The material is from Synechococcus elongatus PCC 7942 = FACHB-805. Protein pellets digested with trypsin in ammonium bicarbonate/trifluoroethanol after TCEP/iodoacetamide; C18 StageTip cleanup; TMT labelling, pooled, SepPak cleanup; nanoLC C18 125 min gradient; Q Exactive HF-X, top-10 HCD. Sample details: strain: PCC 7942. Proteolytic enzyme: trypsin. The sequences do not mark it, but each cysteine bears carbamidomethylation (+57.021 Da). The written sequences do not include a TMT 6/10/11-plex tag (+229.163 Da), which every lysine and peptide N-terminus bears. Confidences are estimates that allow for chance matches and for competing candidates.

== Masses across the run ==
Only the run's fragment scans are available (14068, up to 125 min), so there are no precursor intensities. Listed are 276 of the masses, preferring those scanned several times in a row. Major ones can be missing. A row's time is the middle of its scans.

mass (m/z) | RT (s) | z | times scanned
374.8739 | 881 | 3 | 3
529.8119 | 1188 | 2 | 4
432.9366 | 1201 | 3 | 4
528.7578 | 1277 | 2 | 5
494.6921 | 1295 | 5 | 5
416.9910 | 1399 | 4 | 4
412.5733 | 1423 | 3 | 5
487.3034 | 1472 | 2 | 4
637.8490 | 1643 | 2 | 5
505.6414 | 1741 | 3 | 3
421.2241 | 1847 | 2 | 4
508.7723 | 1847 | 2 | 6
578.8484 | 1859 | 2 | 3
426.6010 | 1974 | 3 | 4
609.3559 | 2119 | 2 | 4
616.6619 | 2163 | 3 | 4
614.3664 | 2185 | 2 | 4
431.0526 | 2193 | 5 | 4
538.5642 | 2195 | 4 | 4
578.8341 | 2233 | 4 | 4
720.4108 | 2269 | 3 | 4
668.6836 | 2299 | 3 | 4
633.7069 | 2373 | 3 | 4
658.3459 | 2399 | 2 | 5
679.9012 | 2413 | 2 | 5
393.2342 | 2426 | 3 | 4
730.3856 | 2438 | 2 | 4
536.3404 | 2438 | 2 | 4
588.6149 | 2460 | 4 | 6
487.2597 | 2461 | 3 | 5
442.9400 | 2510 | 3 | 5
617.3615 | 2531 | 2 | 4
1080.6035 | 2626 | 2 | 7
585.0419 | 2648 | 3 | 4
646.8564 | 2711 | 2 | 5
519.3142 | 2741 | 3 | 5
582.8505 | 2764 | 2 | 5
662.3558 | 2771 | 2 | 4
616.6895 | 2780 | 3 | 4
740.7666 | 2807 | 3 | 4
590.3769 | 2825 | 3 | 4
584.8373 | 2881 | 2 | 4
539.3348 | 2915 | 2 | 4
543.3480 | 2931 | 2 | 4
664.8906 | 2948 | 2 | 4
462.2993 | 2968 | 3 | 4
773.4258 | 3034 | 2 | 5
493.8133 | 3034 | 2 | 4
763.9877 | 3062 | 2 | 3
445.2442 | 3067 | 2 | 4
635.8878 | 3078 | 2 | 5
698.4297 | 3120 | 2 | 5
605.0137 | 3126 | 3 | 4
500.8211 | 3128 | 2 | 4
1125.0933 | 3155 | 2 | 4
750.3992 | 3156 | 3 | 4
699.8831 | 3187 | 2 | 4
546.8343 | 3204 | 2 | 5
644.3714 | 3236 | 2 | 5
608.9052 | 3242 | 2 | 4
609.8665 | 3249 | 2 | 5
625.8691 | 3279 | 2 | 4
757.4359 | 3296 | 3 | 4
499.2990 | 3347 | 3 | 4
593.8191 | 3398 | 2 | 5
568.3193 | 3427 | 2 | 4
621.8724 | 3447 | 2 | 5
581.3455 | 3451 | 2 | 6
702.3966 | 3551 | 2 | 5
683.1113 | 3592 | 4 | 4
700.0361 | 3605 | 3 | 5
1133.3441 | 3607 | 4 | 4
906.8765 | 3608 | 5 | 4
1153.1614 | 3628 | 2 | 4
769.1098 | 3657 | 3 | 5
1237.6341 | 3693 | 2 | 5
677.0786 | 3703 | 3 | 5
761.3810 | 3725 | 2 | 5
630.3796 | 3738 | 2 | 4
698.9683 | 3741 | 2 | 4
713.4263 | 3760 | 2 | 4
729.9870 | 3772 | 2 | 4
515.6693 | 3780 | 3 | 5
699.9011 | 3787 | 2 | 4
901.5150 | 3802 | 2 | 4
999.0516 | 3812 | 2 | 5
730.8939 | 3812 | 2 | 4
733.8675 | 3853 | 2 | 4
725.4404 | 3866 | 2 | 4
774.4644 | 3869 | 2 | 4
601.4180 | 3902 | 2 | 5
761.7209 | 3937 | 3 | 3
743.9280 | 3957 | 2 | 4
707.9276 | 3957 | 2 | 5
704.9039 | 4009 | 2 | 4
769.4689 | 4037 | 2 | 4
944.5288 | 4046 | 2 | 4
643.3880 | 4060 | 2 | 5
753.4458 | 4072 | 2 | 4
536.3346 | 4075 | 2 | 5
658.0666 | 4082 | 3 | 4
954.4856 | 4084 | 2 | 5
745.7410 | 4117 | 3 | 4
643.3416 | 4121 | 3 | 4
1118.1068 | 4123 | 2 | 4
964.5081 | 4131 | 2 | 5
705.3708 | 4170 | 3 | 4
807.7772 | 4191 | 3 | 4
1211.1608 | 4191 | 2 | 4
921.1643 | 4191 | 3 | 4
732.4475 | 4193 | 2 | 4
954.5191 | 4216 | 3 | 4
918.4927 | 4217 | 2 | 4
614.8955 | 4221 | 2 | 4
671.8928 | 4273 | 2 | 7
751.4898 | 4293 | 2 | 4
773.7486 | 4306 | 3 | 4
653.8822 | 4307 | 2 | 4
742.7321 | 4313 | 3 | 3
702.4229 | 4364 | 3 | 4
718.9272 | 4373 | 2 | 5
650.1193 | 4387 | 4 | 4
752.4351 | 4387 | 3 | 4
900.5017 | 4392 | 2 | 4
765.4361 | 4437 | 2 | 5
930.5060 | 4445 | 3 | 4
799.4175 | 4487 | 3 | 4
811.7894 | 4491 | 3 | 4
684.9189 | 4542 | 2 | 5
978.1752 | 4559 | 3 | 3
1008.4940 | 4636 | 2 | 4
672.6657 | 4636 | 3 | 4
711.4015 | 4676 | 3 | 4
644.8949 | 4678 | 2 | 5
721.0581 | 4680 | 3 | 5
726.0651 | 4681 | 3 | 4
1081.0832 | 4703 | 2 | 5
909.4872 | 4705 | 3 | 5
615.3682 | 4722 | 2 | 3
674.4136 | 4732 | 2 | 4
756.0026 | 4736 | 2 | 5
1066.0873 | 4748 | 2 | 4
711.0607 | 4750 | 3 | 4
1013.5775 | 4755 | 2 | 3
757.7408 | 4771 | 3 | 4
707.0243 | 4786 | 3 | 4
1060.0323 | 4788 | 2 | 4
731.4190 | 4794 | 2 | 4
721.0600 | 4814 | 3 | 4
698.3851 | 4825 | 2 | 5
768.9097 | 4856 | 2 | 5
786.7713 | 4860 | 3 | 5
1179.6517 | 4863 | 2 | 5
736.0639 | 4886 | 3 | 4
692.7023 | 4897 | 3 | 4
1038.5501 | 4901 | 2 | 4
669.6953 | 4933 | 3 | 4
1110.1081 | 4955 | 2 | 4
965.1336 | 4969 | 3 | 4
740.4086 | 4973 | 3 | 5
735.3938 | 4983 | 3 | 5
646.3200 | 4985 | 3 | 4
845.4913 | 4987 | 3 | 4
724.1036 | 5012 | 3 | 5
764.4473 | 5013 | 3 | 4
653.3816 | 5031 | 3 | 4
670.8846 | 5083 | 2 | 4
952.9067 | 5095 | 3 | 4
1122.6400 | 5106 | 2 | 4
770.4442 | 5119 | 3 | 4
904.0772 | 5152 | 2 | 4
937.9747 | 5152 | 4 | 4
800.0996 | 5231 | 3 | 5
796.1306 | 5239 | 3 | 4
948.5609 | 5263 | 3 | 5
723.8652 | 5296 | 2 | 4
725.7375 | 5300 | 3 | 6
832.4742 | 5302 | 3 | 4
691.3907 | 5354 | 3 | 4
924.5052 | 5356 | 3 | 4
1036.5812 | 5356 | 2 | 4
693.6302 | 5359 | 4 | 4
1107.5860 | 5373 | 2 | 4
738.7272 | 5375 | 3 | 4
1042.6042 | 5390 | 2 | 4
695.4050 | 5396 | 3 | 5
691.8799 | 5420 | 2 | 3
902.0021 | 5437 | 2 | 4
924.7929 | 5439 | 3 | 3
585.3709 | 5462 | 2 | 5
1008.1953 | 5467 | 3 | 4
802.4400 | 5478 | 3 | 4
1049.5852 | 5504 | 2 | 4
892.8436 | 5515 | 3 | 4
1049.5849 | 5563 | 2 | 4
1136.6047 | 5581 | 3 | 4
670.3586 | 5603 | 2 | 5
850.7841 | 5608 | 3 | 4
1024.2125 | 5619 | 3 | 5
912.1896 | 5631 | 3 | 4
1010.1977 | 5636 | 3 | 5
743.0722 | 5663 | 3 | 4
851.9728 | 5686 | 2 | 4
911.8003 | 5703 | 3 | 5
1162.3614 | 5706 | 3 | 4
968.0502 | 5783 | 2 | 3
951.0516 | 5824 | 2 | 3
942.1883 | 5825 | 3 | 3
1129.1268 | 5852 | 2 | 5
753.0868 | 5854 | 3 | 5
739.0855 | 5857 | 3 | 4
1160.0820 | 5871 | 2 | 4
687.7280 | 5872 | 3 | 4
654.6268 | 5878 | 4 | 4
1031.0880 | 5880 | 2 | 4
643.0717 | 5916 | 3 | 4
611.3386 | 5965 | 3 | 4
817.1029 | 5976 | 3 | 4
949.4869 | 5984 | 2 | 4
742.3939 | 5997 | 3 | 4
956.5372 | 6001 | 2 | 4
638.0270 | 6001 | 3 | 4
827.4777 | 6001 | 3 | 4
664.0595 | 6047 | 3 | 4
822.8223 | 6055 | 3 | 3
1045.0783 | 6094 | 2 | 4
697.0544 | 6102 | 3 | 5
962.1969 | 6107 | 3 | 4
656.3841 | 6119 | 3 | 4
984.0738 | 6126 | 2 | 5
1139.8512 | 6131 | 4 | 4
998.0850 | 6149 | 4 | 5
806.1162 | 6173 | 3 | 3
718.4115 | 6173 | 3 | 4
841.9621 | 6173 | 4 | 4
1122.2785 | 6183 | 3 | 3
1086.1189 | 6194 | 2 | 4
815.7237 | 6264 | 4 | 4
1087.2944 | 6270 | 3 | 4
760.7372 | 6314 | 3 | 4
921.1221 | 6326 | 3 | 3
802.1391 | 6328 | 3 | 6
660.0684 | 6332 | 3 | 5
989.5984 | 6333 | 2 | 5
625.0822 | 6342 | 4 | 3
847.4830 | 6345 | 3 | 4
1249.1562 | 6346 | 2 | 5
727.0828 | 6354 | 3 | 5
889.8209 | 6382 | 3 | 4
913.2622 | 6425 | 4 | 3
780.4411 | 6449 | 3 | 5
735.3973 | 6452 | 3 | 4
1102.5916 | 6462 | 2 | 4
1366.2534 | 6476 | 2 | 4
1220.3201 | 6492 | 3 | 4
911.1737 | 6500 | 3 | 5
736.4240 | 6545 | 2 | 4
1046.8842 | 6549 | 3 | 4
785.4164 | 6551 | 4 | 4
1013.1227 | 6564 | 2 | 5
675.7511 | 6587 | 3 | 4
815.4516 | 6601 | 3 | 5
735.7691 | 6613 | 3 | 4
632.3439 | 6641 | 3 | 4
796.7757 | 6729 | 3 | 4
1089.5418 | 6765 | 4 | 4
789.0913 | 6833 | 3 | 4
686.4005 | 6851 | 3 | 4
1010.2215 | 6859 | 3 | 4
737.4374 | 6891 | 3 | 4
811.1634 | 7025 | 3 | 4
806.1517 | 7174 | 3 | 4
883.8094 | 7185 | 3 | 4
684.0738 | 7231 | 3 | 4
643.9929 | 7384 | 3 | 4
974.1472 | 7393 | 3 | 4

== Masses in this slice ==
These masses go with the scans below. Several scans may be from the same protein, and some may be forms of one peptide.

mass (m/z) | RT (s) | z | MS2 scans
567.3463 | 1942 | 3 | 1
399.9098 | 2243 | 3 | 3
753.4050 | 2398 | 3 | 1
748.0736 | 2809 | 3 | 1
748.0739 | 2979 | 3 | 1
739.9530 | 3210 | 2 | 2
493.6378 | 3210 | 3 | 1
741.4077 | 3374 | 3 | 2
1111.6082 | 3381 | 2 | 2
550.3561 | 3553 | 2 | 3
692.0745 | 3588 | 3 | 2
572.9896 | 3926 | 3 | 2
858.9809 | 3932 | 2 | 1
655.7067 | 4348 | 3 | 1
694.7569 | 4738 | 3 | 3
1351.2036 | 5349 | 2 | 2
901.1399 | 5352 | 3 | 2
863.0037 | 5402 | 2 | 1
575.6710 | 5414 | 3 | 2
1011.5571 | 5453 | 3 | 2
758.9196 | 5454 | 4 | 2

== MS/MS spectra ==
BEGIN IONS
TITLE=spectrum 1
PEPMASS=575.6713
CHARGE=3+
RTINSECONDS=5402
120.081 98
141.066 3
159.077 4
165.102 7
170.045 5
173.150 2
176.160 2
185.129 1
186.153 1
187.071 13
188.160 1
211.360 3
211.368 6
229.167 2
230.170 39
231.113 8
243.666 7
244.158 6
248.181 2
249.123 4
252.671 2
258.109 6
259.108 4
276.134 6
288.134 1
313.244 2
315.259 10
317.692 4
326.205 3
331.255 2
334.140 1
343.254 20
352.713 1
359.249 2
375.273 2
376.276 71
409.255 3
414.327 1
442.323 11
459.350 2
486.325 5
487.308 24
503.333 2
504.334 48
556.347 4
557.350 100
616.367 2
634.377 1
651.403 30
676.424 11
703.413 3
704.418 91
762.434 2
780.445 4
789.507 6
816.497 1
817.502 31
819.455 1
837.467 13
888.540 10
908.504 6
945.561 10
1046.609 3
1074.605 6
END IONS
Best hit: IVDFLAGEFQK (confidence 99%)
Assigned peaks:
imm F: 120.081
int. GE-CO: 159.077
int. LA: 185.129
int. GE: 187.071
tag ion: 230.170
y2-NH3^2: 244.158
y2^2: 252.671
int. AGE: 258.109
int. FQ: 276.134
a1: 315.259
y3-NH3^2: 317.692
y3^2: 326.205
int. GEF: 334.140
b1: 343.254
y1-NH3: 359.249
y1: 376.276
a2: 414.327
b2: 442.323
y2-H2O: 486.325
y2-NH3: 487.308
y2: 504.334
b3: 557.350
y3-NH3: 634.377
y3: 651.403
a4: 676.424
b4: 704.418
y4-H2O: 762.434
y4: 780.445
a5: 789.507
b5: 817.502
y5-H2O: 819.455
y5: 837.467
b6: 888.540
y6: 908.504
b7: 945.561
a8: 1046.609
b8: 1074.605

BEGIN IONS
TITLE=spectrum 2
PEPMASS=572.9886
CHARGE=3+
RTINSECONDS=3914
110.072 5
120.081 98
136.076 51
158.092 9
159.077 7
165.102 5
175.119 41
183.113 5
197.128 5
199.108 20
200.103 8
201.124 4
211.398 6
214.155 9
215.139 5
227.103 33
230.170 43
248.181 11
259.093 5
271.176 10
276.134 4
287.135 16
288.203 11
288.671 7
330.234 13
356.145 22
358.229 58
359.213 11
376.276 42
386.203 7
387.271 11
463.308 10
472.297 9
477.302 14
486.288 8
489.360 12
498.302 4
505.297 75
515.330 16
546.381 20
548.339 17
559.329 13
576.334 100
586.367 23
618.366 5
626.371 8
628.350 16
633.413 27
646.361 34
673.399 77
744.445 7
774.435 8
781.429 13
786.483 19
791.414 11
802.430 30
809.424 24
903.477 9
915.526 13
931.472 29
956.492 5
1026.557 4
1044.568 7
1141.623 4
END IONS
Best hit: QFAPEEISAQVLR (confidence 99%)
Assigned peaks:
imm F: 120.081
y1-NH3: 158.092
int. SA: 159.077
y1: 175.119
int. IS-H2O: 183.113
int. PE-CO: 199.108
int. AQ: 200.103
int. IS: 201.124
int. PE: 227.103
tag ion: 230.170
int. EE: 259.093
y2-NH3: 271.176
int. SAQ: 287.135
y2: 288.203
a1: 330.234
int. PEE: 356.145
b1: 358.229
int. SAQV: 386.203
y3: 387.271
a2: 477.302
y4-NH3: 498.302
b2: 505.297
y4: 515.330
a3: 548.339
b3: 576.334
y5: 586.367
a5: 774.435
y7: 786.483
b5: 802.430
a6: 903.477
y8: 915.526
b6: 931.472
y10: 1141.623

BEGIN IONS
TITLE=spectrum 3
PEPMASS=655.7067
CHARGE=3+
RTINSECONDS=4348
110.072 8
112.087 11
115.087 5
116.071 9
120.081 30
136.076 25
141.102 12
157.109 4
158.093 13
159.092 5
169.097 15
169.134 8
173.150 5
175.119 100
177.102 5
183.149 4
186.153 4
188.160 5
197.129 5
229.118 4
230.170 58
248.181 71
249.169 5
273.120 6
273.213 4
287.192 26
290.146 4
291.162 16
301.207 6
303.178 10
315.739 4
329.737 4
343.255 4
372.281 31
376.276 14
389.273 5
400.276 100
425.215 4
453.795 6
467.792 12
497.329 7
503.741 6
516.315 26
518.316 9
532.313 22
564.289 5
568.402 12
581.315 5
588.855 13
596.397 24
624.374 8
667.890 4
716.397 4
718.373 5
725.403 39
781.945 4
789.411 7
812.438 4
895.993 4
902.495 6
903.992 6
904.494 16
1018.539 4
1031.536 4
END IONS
Best hit: AKFEELASDLIDR (confidence 99%)
Assigned peaks:
imm R-NH3: 112.087
imm F: 120.081
y1-H2O: 157.109
y1-NH3: 158.093
y1: 175.119
tag ion: 230.170
y2-NH3: 273.120
a1: 273.213
y2: 290.146
b1: 301.207
b2^2: 329.737
b4^2: 467.792
y4: 516.315
b5^2: 532.313
b6^2: 588.855
b7^2: 624.374
b8^2: 667.890
b9-H2O^2: 716.397
y6: 718.373
b9^2: 725.403
b10^2: 781.945
y7: 789.411
b12^2: 895.993
y8: 902.495
y9: 1031.536

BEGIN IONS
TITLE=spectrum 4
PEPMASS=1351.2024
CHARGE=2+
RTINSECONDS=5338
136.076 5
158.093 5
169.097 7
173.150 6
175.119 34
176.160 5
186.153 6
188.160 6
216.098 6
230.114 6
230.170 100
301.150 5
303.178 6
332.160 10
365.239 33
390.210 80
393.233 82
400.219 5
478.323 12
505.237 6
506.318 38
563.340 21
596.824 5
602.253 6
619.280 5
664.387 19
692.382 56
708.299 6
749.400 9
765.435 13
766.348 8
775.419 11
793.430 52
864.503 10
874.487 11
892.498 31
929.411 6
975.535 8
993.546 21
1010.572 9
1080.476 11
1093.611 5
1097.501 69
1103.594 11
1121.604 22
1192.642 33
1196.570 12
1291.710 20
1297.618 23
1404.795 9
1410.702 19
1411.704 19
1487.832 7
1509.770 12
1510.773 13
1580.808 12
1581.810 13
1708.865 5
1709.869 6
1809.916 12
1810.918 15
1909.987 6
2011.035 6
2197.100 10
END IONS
Best hit: YLGETVTQAVITVPAYFNDSQR (confidence 99%)
Assigned peaks:
imm Y: 136.076
y1-NH3: 158.093
int. PA: 169.097
y1: 175.119
int. SQ: 216.098
int. TQ: 230.114
tag ion: 230.170
int. TQA: 301.150
y2: 303.178
int. PAY: 332.160
a1: 365.239
y3: 390.210
b1: 393.233
int. VTQA: 400.219
a2: 478.323
y4: 505.237
b2: 506.318
b3: 563.340
y5-NH3: 602.253
y5: 619.280
a4: 664.387
b4: 692.382
int. PAYFND: 708.299
a5: 765.435
y6: 766.348
b5-H2O: 775.419
b5: 793.430
a6: 864.503
b6-H2O: 874.487
b6: 892.498
y7: 929.411
b7-H2O: 975.535
b7: 993.546
y9-NH3: 1080.476
a8: 1093.611
y9: 1097.501
b8-H2O: 1103.594
b8: 1121.604
b9: 1192.642
y10: 1196.570
b10: 1291.710
y11: 1297.618
b11: 1404.795
y12: 1410.702
y12+i: 1411.704
b12-H2O: 1487.832
y13: 1509.770
y13+i: 1510.773
y14: 1580.808
y14+i: 1581.810
y15: 1708.865
y15+i: 1709.869
y16: 1809.916
y16+i: 1810.918

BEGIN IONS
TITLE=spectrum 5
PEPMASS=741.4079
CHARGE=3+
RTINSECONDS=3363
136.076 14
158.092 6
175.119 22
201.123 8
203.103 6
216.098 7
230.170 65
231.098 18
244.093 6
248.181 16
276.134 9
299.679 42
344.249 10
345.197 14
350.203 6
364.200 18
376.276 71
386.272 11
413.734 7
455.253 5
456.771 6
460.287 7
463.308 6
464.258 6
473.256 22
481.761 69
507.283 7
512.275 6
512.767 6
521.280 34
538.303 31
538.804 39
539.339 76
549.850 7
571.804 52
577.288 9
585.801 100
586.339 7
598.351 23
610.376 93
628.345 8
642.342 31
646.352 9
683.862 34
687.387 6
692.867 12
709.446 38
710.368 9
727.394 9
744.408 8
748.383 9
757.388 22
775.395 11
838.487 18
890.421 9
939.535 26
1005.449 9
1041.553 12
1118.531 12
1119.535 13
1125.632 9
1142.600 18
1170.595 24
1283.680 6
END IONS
Best hit: RPDEVTNELTEVAYK (confidence 99%)
Assigned peaks:
imm Y: 136.076
int. VT: 201.123
int. TE-CO: 203.103
int. TN: 216.098
tag ion: 230.170
int. TE: 231.098
int. NE: 244.093
b3^2: 299.679
b4^2: 364.200
y1: 376.276
b1: 386.272
b5^2: 413.734
b6-H2O^2: 455.253
b6^2: 464.258
b7-H2O^2: 512.275
b7-NH3^2: 512.767
b7^2: 521.280
y2: 539.339
b8-NH3^2: 577.288
b8^2: 585.801
b3: 598.351
y3: 610.376
b9^2: 642.342
b10-H2O^2: 683.862
b10^2: 692.867
y4: 709.446
b4-NH3: 710.368
b4: 727.394
b11-H2O^2: 748.383
b11^2: 757.388
y5: 838.487
y6: 939.535
b7: 1041.553
a8: 1142.600
b8: 1170.595
b9: 1283.680

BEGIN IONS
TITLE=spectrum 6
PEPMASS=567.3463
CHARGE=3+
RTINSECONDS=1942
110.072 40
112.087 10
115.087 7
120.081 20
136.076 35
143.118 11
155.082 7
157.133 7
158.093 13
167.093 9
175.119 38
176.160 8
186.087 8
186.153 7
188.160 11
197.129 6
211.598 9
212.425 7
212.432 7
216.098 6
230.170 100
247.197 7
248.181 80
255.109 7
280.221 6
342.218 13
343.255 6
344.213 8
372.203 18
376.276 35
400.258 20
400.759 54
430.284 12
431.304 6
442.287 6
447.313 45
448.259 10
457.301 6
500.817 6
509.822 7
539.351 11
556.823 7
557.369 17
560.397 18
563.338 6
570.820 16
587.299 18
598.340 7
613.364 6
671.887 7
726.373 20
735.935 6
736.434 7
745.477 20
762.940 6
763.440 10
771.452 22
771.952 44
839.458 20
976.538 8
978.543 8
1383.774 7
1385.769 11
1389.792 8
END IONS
Best hit: NQDRLVGQIAK (confidence 99%)
Assigned peaks:
imm R-NH3: 112.087
tag ion: 230.170
b1: 344.213
b4^2: 372.203
y1: 376.276
y2-NH3: 430.284
y2: 447.313
y8^2: 557.369
y3: 560.397
b8^2: 570.820
b3: 587.299
b4-NH3: 726.373
y5: 745.477
b5-NH3: 839.458

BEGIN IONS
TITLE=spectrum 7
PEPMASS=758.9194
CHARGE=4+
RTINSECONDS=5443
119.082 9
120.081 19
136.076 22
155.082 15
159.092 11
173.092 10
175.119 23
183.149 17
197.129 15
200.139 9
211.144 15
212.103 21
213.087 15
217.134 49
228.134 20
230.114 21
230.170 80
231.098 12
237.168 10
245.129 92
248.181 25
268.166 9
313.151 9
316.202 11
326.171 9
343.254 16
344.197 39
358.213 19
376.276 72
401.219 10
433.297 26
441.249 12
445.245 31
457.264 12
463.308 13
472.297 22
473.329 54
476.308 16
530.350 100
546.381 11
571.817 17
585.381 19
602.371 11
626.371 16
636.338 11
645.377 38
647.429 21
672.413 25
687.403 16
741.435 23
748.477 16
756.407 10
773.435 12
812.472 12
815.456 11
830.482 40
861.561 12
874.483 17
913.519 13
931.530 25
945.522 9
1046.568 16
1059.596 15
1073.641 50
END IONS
Best hit: IELSSATQTEINLPFITATQDGPK (confidence 99%)
Assigned peaks:
imm F: 120.081
int. GP: 155.082
int. AT: 173.092
int. LP-CO: 183.149
int. IN-CO: 200.139
int. LP: 211.144
int. TQ-H2O: 212.103
int. TE-H2O: 213.087
int. PF-CO: 217.134
int. IN: 228.134
int. TQ: 230.114
tag ion: 230.170
int. TE: 231.098
y2^2: 237.168
int. PF: 245.129
b1: 343.254
int. LPF: 358.213
y1: 376.276
b2: 472.297
y2: 473.329
y3: 530.350
y9-NH3^2: 571.817
b3: 585.381
y4: 645.377
b4: 672.413
b5-H2O: 741.435
y5-NH3: 756.407
y5: 773.435
b6-H2O: 812.472
b6: 830.482
y6: 874.483
b7-H2O: 913.519
b7: 931.530
y7: 945.522
y8: 1046.568
b8: 1059.596

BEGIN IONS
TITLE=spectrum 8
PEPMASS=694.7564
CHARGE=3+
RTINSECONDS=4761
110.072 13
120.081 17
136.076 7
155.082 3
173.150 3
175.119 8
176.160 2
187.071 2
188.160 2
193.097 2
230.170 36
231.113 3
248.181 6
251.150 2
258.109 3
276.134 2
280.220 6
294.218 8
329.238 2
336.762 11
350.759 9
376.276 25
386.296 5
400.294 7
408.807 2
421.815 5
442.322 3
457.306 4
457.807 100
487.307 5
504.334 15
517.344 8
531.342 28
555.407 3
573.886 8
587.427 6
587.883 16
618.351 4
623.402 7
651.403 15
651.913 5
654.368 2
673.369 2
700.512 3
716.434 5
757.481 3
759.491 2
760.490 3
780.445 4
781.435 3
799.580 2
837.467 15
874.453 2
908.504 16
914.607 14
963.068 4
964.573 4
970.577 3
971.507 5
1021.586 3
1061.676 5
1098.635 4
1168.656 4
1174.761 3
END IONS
Relative to scan 1, the neutral mass is about 357.26 Da heavier. Shared peaks include scan 1's y1, y2, y3, y4, y5 and y6. Shifted by that mass: that scan's b1 to 700.512 (b2 here), b2 to 799.580 (b3 here), b3 to 914.607 (b4 here), b4 to 1061.676 (b5 here), b5 to 1174.761 (b6 here).
Best hit: KIVDFLAGEFQK (confidence 99%)
Assigned peaks:
imm F: 120.081
int. GE: 187.071
tag ion: 230.170
int. AGE: 258.109
int. FQ: 276.134
b1^2: 294.218
b2^2: 350.759
y1: 376.276
b3^2: 400.294
b4^2: 457.807
y2-NH3: 487.307
y2: 504.334
b5^2: 531.342
b1: 587.427
b6^2: 587.883
b7^2: 623.402
y3: 651.403
b8^2: 651.913
b2: 700.512
b9^2: 716.434
y4: 780.445
b3: 799.580
y5: 837.467
y6: 908.504
b4: 914.607
y7: 1021.586
b5: 1061.676
y8: 1168.656
b6: 1174.761

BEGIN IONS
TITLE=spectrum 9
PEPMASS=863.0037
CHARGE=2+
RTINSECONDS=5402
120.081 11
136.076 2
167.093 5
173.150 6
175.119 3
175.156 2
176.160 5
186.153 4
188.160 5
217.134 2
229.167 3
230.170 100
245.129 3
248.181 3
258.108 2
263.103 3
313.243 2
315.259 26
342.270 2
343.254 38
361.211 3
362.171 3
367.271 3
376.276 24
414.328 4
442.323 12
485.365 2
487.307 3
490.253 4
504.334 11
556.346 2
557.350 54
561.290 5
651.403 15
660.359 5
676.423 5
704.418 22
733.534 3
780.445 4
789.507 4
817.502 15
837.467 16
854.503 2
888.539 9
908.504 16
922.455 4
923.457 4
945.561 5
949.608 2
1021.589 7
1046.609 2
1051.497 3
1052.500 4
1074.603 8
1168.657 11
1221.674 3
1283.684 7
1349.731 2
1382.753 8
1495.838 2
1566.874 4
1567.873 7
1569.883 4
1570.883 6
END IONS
The same neutral mass as scan 1, in a different charge state and at about the same time. The peaks in common include scan 1's b7, b8, y1, y2, y3, y4, y5 and y6.
Best hit: IVDFLAGEFQK (confidence 99%)
Assigned peaks:
imm F: 120.081
tag ion: 230.170
int. AGE: 258.108
int. DF: 263.103
a1: 315.259
b1: 343.254
int. VDF: 362.171
y1: 376.276
a2: 414.328
b2: 442.323
y2-NH3: 487.307
y2: 504.334
b3: 557.350
y3: 651.403
a4: 676.423
b4: 704.418
y4: 780.445
a5: 789.507
b5: 817.502
y5: 837.467
b6: 888.539
y6: 908.504
b7: 945.561
y7: 1021.589
a8: 1046.609
b8: 1074.603
y8: 1168.657
b9: 1221.674
y9: 1283.684
b10: 1349.731
y10: 1382.753
Likely also present: MEAVFDEPFILITDKK, 3+, precursor 861.83. Ions: b2 490.253, b3 561.290, b4 660.359, y2 733.534, b6 922.455, y4 949.608, b7 1051.497

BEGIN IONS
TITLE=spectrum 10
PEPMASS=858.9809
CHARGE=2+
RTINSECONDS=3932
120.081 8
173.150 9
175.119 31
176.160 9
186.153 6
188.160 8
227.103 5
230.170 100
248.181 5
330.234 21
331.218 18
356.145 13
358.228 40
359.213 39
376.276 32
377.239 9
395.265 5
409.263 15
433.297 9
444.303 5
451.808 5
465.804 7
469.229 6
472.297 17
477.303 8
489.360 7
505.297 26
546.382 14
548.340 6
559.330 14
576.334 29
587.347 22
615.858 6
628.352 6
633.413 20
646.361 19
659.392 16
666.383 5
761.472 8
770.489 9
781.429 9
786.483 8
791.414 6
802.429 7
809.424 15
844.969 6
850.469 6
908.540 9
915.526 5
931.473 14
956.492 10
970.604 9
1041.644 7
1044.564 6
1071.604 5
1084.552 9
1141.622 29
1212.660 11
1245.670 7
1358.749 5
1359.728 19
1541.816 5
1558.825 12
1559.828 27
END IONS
Best hit: ELSSYFQSGLK (confidence 90%)
Assigned peaks:
imm F: 120.081
tag ion: 230.170
a1: 331.218
b1: 359.213
y1: 376.276
a2: 444.303
b2: 472.297
y2: 489.360
y3: 546.382
b3: 559.330
b4-H2O: 628.352
y4: 633.413
b4: 646.361
y5: 761.472
a5: 781.429
b5-H2O: 791.414
b5: 809.424
prec-NH3^2: 850.469
y6: 908.540
b6: 956.492
y7: 1071.604
b7: 1084.552
y9: 1245.670
y10: 1358.749
Likely also present: QFAPEEISAQVLR, 2+, precursor 858.98. Ions: y1 175.119, b2 505.297, b3 576.334, y7 786.483, b5 802.429, y8 915.526, b6 931.473, y9 1044.564, y10 1141.622, y11 1212.660, y12 1359.728

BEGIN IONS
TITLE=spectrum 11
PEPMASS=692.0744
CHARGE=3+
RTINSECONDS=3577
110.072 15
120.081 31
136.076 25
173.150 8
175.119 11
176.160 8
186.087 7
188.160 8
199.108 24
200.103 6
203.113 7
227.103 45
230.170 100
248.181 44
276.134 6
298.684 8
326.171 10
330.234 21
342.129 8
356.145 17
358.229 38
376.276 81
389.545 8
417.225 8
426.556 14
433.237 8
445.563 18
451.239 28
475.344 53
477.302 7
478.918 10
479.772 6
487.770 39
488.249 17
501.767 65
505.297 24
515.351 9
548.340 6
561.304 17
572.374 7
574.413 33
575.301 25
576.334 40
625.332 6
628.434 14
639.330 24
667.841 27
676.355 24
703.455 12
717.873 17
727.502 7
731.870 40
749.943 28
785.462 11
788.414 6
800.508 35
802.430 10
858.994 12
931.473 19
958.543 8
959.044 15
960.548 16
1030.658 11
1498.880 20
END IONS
Against scan 2, the neutral mass is about 357.26 Da heavier. Shared peaks include scan 2's b1, b2, b3, b5 and b6. Shifted by that mass: scan 2's y10 to 1498.880 (y11 here).
Best hit: QFAPEEISAQVLRK (confidence 99%)
Assigned peaks:
imm F: 120.081
tag ion: 230.170
a1: 330.234
int. PEE: 356.145
b1: 358.229
y1: 376.276
a2: 477.302
b2: 505.297
y2-NH3: 515.351
a3: 548.340
y8^2: 572.374
b3: 576.334
y3-NH3: 628.434
y4-NH3: 727.502
y11^2: 749.943
y12^2: 785.462
b5: 802.430
y13^2: 858.994
b6: 931.473
y7: 1030.658
y11: 1498.880

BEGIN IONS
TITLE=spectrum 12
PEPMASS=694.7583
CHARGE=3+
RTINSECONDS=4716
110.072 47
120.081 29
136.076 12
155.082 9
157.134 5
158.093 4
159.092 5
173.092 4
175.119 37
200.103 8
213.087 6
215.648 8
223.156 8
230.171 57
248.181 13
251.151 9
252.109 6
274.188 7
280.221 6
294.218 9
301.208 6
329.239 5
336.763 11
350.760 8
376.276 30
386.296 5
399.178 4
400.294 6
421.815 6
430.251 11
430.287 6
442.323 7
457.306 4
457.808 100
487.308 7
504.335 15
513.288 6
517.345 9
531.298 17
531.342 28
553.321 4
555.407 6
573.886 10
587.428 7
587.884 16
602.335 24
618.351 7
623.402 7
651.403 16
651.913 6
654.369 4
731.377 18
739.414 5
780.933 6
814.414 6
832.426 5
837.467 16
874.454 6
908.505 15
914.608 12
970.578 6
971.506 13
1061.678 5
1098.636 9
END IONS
Same precursor as scan 8. The peaks in common include that scan's b6^2, b7^2, b8^2, y1, y2, y3, y5 and y6.
Best hit: KIVDFLAGEFQK (confidence 99%)
Assigned peaks:
imm F: 120.081
tag ion: 230.171
b1^2: 294.218
b2^2: 350.760
y1: 376.276
b3^2: 400.294
b4^2: 457.808
y2-NH3: 487.308
y2: 504.335
b5^2: 531.342
b1: 587.428
b6^2: 587.884
b7^2: 623.402
y3: 651.403
b8^2: 651.913
y11-H2O^2: 739.414
y5: 837.467
y6: 908.505
b4: 914.608
b5: 1061.678

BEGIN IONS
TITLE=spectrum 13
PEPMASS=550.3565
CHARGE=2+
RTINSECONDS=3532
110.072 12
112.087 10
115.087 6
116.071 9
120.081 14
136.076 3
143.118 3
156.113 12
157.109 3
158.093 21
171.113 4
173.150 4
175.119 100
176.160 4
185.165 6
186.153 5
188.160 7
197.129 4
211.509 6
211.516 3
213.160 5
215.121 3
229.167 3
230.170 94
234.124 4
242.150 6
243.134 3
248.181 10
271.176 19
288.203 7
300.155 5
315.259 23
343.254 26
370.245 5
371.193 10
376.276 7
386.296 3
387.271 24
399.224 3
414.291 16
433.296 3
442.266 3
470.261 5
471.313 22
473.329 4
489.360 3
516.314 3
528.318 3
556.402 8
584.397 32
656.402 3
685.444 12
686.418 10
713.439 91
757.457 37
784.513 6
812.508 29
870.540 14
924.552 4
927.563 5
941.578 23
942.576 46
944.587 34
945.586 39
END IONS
Best hit: IAGLEVLR (confidence 99%)
Assigned peaks:
imm R-NH3: 112.087
int. GL-CO: 143.118
y1-H2O: 157.109
y1-NH3: 158.093
int. GL: 171.113
y1: 175.119
int. VL-CO: 185.165
int. VL: 213.160
tag ion: 230.170
int. AGL: 242.150
int. LE: 243.134
y2-NH3: 271.176
y2: 288.203
int. GLE: 300.155
a1: 315.259
b1: 343.254
y3-NH3: 370.245
int. AGLE: 371.193
a2: 386.296
y3: 387.271
int. GLEV: 399.224
b2: 414.291
b3: 471.313
y4: 516.314
a4: 556.402
b4: 584.397
a5: 685.444
y6: 686.418
b5: 713.439
y7: 757.457
a6: 784.513
b6: 812.508

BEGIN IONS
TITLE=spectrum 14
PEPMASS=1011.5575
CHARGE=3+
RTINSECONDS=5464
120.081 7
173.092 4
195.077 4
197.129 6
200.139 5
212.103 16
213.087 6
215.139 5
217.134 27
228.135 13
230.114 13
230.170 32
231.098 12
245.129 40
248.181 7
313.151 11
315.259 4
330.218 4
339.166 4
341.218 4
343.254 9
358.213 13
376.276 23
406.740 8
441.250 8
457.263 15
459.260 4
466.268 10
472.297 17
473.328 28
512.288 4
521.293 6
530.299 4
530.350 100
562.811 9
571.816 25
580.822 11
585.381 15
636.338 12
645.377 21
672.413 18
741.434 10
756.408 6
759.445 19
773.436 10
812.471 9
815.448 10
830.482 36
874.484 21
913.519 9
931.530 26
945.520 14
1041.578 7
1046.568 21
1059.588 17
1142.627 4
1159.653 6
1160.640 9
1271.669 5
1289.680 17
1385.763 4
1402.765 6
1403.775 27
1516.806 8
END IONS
The same neutral mass as scan 7, at another charge and at about the same time. Recurring here: that scan's y1, y2, y3, y4, y5, y6, y7 and y8.
Best hit: IELSSATQTEINLPFITATQDGPK (confidence 99%)
Assigned peaks:
imm F: 120.081
int. AT: 173.092
int. IT-H2O: 197.129
int. IN-CO: 200.139
int. TQ-H2O: 212.103
int. TE-H2O: 213.087
int. IT: 215.139
int. PF-CO: 217.134
int. IN: 228.135
int. TQ: 230.114
tag ion: 230.170
int. TE: 231.098
int. PF: 245.129
a1: 315.259
int. INL: 341.218
b1: 343.254
int. LPF: 358.213
y1: 376.276
int. PFIT: 459.260
b2: 472.297
y2: 473.328
int. PFITA: 530.299
y3: 530.350
y9-NH3^2: 571.816
b3: 585.381
y4: 645.377
b4: 672.413
b5-H2O: 741.434
y5-NH3: 756.408
b5: 759.445
y5: 773.436
b6-H2O: 812.471
b6: 830.482
y6: 874.484
b7-H2O: 913.519
b7: 931.530
y7: 945.520
b8-H2O: 1041.578
y8: 1046.568
b8: 1059.588
b9-H2O: 1142.627
y9: 1159.653
b9: 1160.640
b10-H2O: 1271.669
b10: 1289.680
b11: 1402.765
y11: 1403.775
b12: 1516.806

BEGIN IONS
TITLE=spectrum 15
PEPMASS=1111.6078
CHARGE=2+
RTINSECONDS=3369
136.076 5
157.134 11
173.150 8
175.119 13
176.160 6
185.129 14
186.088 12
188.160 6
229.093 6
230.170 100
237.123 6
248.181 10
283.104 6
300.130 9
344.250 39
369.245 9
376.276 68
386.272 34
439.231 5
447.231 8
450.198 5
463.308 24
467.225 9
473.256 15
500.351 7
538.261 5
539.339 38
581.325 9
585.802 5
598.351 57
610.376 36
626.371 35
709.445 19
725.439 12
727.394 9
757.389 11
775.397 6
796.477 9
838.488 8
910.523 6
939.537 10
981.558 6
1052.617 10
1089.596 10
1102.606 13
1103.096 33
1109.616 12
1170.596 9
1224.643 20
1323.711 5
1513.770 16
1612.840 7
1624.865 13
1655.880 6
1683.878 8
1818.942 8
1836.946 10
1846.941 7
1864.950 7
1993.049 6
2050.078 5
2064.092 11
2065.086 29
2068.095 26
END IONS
The same neutral mass as scan 5, at another charge and at about the same time. Recurring here: that scan's b8^2, b11^2, y1, y2, y3, y4, y5 and y6.
Best hit: RPDEVTNELTEVAYK (confidence 99%)
Assigned peaks:
imm Y: 136.076
tag ion: 230.170
y1: 376.276
b1: 386.272
y2: 539.339
b3-NH3: 581.325
b8^2: 585.802
b3: 598.351
y3: 610.376
y4: 709.445
b4: 727.394
b11^2: 757.389
y5: 838.488
y6: 939.537
y7: 1052.617
prec-H2O^2: 1102.606
prec-NH3^2: 1103.096
b8: 1170.596
b11: 1513.770
b12: 1612.840
y12: 1624.865
a13: 1655.880
b13: 1683.878
y14-H2O: 1818.942
y14: 1836.946
b14: 1846.941

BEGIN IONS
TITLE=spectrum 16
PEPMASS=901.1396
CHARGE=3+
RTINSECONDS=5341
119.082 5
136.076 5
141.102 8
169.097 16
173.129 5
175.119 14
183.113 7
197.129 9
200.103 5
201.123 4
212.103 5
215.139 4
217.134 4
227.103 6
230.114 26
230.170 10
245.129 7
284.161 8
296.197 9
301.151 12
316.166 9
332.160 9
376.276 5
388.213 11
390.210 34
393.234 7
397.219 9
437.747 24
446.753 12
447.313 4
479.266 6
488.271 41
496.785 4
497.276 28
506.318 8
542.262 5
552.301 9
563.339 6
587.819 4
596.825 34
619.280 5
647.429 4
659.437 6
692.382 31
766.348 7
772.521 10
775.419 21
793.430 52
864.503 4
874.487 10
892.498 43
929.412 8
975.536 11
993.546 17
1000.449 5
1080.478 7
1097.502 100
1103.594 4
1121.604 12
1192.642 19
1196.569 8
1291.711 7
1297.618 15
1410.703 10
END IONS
The same neutral mass as scan 4, at another charge and at about the same time. Recurring here: that scan's y3, y5, y6, y7, y9, y10, y11 and y12.
Best hit: YLGETVTQAVITVPAYFNDSQR (confidence 99%)
Assigned peaks:
imm Y: 136.076
int. PA-CO: 141.102
int. PA: 169.097
int. TV-CO: 173.129
y1: 175.119
int. TV-H2O: 183.113
int. VP: 197.129
int. QA: 200.103
int. TV: 201.123
int. TQ-H2O: 212.103
int. IT: 215.139
int. TQ: 230.114
tag ion: 230.170
int. TQA: 301.151
int. PAY: 332.160
y3: 390.210
b1: 393.234
b2: 506.318
b3: 563.339
y5: 619.280
b4: 692.382
y6: 766.348
b5-H2O: 775.419
b5: 793.430
a6: 864.503
b6-H2O: 874.487
b6: 892.498
y7: 929.412
b7-H2O: 975.536
b7: 993.546
y8: 1000.449
y9-NH3: 1080.478
y9: 1097.502
b8-H2O: 1103.594
b8: 1121.604
b9: 1192.642
y10: 1196.569
b10: 1291.711
y11: 1297.618
y12: 1410.703

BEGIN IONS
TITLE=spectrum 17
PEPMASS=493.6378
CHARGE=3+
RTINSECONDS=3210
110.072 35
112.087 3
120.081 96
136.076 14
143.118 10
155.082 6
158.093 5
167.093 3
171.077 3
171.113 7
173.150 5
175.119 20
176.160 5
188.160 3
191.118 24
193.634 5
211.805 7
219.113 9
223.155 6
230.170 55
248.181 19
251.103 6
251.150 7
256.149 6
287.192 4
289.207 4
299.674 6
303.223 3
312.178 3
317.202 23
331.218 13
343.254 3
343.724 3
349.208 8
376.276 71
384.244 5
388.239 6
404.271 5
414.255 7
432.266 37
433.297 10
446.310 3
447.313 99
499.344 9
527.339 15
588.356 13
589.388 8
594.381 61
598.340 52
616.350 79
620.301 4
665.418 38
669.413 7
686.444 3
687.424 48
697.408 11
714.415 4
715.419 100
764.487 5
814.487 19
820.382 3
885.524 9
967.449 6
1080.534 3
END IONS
Best hit: TTPSVVAFAK (confidence 99%)
Assigned peaks:
imm F: 120.081
int. VA-CO: 143.118
int. VA: 171.113
int. AF-CO: 191.118
int. AF: 219.113
tag ion: 230.170
a1: 303.223
b1: 331.218
y1: 376.276
a2: 404.271
b2-H2O: 414.255
b2: 432.266
y2: 447.313
a4: 588.356
y3: 594.381
b4-H2O: 598.340
b4: 616.350
y4: 665.418
a5: 687.424
b5-H2O: 697.408
b5: 715.419
y5: 764.487
b6: 814.487
b7: 885.524

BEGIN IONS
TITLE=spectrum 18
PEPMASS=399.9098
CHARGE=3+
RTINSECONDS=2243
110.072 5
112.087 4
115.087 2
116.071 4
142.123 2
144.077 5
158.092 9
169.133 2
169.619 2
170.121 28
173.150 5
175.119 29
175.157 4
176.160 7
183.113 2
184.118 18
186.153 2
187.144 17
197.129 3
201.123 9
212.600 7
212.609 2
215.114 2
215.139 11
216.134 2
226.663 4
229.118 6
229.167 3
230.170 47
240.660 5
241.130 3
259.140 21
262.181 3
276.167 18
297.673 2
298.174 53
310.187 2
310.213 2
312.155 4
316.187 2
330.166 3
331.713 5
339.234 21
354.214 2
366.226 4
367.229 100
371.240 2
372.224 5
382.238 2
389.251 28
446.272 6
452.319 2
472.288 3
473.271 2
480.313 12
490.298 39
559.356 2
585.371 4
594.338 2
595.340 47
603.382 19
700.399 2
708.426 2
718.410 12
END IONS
Best hit: HLDLTLTR (confidence 99%)
Assigned peaks:
imm H: 110.072
imm R-NH3: 112.087
y1-NH3: 158.092
y1: 175.119
b1^2: 184.118
int. LT-CO: 187.144
int. LT-H2O: 197.129
int. LD-CO: 201.123
int. LT: 215.139
int. LD: 229.118
tag ion: 230.170
b2^2: 240.660
y2-NH3: 259.140
y2: 276.167
b3^2: 298.174
int. DLT-H2O: 312.155
int. TLT: 316.187
int. DLT: 330.166
a1: 339.234
b1: 367.229
y3-H2O: 371.240
y3-NH3: 372.224
y3: 389.251
a2: 452.319
y4-H2O: 472.288
y4-NH3: 473.271
b2: 480.313
y4: 490.298
y5-H2O: 585.371
b3: 595.340
y5: 603.382
y6-H2O: 700.399
b4: 708.426
y6: 718.410

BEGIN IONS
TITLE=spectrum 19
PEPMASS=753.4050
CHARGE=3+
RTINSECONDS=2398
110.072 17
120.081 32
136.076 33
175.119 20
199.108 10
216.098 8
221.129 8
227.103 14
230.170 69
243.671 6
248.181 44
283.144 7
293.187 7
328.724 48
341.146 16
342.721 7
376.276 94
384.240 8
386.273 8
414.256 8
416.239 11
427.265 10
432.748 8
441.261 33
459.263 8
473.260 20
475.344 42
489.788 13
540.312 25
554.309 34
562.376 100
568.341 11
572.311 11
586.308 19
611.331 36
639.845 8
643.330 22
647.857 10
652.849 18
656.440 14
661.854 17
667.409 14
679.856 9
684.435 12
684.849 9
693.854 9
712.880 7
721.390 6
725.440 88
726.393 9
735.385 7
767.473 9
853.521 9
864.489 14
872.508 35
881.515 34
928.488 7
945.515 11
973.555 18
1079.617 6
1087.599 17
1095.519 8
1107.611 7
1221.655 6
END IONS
Best hit: RQAVM(+15.99)NPENTFYSVK (confidence 99%)
Assigned peaks:
imm F: 120.081
imm Y: 136.076
int. PE-CO: 199.108
int. NT: 216.098
int. PE: 227.103
tag ion: 230.170
b3^2: 293.187
int. NPE: 341.146
b4^2: 342.721
y1: 376.276
b1: 386.273
b5^2: 416.239
b6^2: 473.260
y2: 475.344
y3: 562.376
b3-NH3: 568.341
b8^2: 586.308
b9^2: 643.330
a4: 656.440
b4-NH3: 667.409
b4: 684.435
b10-H2O^2: 684.849
b10^2: 693.854
y4: 725.440
b5-CH4SO: 767.473
y5: 872.508
b6-CH4SO: 881.515
b6-NH3: 928.488
b6: 945.515
y6: 973.555
y7: 1087.599
b8-CH4SO: 1107.611
b9-CH4SO: 1221.655

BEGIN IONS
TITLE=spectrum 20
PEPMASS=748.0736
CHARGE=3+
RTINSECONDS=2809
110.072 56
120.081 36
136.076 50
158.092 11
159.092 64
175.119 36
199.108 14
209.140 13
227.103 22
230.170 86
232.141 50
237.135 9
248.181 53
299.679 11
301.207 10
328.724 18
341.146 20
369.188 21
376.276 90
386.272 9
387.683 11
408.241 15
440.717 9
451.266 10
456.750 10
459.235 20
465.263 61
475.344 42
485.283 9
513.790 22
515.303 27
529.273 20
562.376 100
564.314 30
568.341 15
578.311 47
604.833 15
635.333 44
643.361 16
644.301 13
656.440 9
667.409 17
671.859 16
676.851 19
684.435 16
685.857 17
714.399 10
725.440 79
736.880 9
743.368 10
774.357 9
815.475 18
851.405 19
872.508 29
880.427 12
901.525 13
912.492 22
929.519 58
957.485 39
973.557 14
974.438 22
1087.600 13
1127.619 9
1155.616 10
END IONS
Against scan 19, the neutral mass is about 15.99 Da lighter. The peaks in common include that scan's b4, y1, y2, y3, y4, y5, y6 and y7. Moved by the same mass, divided by the ion's charge: scan 19's b5^2 to 408.241, b6 to 929.519, b6^2 to 465.263, b8^2 to 578.311, b9^2 to 635.333.
Best hit: RQAVMNPENTFYSVK (confidence 99%)
Assigned peaks:
imm F: 120.081
imm Y: 136.076
int. PE-CO: 199.108
int. PE: 227.103
tag ion: 230.170
int. NPE: 341.146
y1: 376.276
b1: 386.272
b5^2: 408.241
b6-NH3^2: 456.750
b6^2: 465.263
y2: 475.344
b7^2: 513.790
y3: 562.376
b3-NH3: 568.341
b8^2: 578.311
b9^2: 635.333
a4: 656.440
b4-NH3: 667.409
b10-H2O^2: 676.851
b4: 684.435
b10^2: 685.857
y4: 725.440
b5: 815.475
y5: 872.508
a6: 901.525
b6-NH3: 912.492
b6: 929.519
y6: 973.557
y7: 1087.600
a8: 1127.619
b8: 1155.616

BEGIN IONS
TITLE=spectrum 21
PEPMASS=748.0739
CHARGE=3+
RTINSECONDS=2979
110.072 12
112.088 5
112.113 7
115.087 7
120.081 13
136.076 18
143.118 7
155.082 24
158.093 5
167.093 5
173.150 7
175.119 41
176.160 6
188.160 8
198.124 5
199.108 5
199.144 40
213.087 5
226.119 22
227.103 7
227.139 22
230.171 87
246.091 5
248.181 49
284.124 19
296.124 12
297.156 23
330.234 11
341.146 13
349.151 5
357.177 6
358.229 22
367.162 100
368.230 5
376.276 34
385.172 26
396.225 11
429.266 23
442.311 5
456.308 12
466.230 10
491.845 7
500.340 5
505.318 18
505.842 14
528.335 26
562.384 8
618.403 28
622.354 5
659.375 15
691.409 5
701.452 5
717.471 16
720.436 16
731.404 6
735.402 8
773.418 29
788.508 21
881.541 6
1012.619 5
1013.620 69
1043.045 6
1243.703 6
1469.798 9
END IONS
Best hit: QAVMNPENTFYSVKR (confidence 99%)
Assigned peaks:
imm R-NH3: 112.088
imm F: 120.081
imm Y: 136.076
y1-NH3: 158.093
y1: 175.119
tag ion: 230.171
a1: 330.234
int. NPE: 341.146
b1: 358.229
b2: 429.266
a3: 500.340
b3: 528.335
y8^2: 622.354
b4: 659.375
y4-NH3: 701.452
y10^2: 735.402
b5: 773.418
y5: 881.541
y8: 1243.703
y10: 1469.798

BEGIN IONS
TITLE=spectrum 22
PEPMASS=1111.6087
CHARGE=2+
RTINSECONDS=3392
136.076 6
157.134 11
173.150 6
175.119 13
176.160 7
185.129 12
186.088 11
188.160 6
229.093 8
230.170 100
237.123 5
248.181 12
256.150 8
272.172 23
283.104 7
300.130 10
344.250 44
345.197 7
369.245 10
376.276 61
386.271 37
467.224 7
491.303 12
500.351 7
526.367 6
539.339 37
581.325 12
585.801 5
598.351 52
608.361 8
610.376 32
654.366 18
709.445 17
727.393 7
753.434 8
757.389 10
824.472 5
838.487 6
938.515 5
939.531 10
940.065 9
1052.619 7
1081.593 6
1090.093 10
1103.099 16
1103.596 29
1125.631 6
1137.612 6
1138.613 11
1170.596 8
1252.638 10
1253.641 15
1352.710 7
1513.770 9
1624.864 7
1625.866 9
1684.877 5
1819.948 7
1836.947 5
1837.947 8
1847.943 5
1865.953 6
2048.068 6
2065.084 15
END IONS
The same neutral mass as scan 5, in a different charge state and at about the same time. Shared peaks include scan 5's b8^2, b11^2, y1, y2, y3, y4, y5 and y6.
Best hit: RPDEVTNELTEVAYK (confidence 99%)
Assigned peaks:
imm Y: 136.076
tag ion: 230.170
y1: 376.276
b1: 386.271
y2: 539.339
b3-NH3: 581.325
b8^2: 585.801
b3: 598.351
y3: 610.376
y4: 709.445
b4: 727.393
b11^2: 757.389
y5: 838.487
y6: 939.531
y7: 1052.619
prec-NH3^2: 1103.099
prec-NH3^2+i: 1103.596
b8: 1170.596
b11: 1513.770
y12: 1624.864
y12+i: 1625.866
y14: 1836.947
y14+i: 1837.947

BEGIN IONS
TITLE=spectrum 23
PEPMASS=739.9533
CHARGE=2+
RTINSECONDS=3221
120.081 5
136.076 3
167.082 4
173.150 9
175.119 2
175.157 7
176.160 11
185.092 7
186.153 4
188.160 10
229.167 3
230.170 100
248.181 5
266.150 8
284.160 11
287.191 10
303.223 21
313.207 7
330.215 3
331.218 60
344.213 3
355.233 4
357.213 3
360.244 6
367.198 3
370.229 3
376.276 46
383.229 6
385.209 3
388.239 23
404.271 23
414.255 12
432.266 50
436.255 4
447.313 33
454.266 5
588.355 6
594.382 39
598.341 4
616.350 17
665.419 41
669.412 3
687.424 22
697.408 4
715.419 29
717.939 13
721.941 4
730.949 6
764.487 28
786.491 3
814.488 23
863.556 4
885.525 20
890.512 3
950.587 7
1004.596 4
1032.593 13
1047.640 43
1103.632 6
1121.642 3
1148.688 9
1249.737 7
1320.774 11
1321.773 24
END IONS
Same neutral mass as scan 17, at another charge and at about the same time. The peaks in common include that scan's b5, b6, b7, y1, y2, y3, y4 and y5.
Best hit: TTPSVVAFAK (confidence 99%)
Assigned peaks:
imm F: 120.081
int. PS-H2O: 167.082
int. PS: 185.092
tag ion: 230.170
int. PSV-H2O: 266.150
int. PSV: 284.160
a1: 303.223
b1: 331.218
int. SVVA: 357.213
y1: 376.276
int. PSVV: 383.229
int. TPSV: 385.209
a2: 404.271
b2-H2O: 414.255
b2: 432.266
y2: 447.313
int. PSVVA: 454.266
a4: 588.355
y3: 594.382
b4-H2O: 598.341
b4: 616.350
y4: 665.419
a5: 687.424
b5-H2O: 697.408
b5: 715.419
prec-H2O^2: 730.949
y5: 764.487
a6: 786.491
b6: 814.488
y6: 863.556
b7: 885.525
y7: 950.587
a8: 1004.596
b8: 1032.593
y8: 1047.640
b9: 1103.632
y9: 1148.688

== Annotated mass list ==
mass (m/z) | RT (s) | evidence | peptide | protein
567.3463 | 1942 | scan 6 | NQDRLVGQIAK | dnaK2
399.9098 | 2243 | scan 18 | HLDLTLTR | dnaK2
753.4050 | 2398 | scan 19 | RQAVM(+15.99)NPENTFYSVK | dnaK2
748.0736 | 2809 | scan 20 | RQAVMNPENTFYSVK | dnaK2
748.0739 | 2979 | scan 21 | QAVMNPENTFYSVKR | dnaK2
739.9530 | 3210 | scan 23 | TTPSVVAFAK | dnaK2
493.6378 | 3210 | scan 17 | TTPSVVAFAK | dnaK2
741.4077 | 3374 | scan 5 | RPDEVTNELTEVAYK | dnaK2
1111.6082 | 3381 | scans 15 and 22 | RPDEVTNELTEVAYK | dnaK2
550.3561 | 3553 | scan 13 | IAGLEVLR | dnaK2 (or a close relative)
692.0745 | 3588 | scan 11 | QFAPEEISAQVLRK | dnaK2
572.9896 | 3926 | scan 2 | QFAPEEISAQVLR | dnaK2
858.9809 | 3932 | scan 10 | ELSSYFQSGLK | -
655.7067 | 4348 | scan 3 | AKFEELASDLIDR | dnaK2
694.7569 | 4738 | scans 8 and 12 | KIVDFLAGEFQK | dnaK2
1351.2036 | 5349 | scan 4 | YLGETVTQAVITVPAYFNDSQR | dnaK2
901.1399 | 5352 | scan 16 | YLGETVTQAVITVPAYFNDSQR | dnaK2
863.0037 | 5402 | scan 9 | IVDFLAGEFQK | dnaK2
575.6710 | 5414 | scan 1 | IVDFLAGEFQK | dnaK2
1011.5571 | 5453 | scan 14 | IELSSATQTEINLPFITATQDGPK | dnaK2
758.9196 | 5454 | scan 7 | IELSSATQTEINLPFITATQDGPK | dnaK2

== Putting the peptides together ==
- Scans 1, 2, 3, 4, 5, 6, 7, 8, 9, 11, 12, 13, 14, 15, 16, 17, 18, 19, 20, 21, 22 and 23: 14 peptides of Chaperone protein dnaK2 (dnaK2, P50021). These scans cover residues 35-71, 76-90, 108-121, 129-150, 159-166, 229-240 and 265-309 of its 634 residues. 1 of the peptides could also come from a close relative.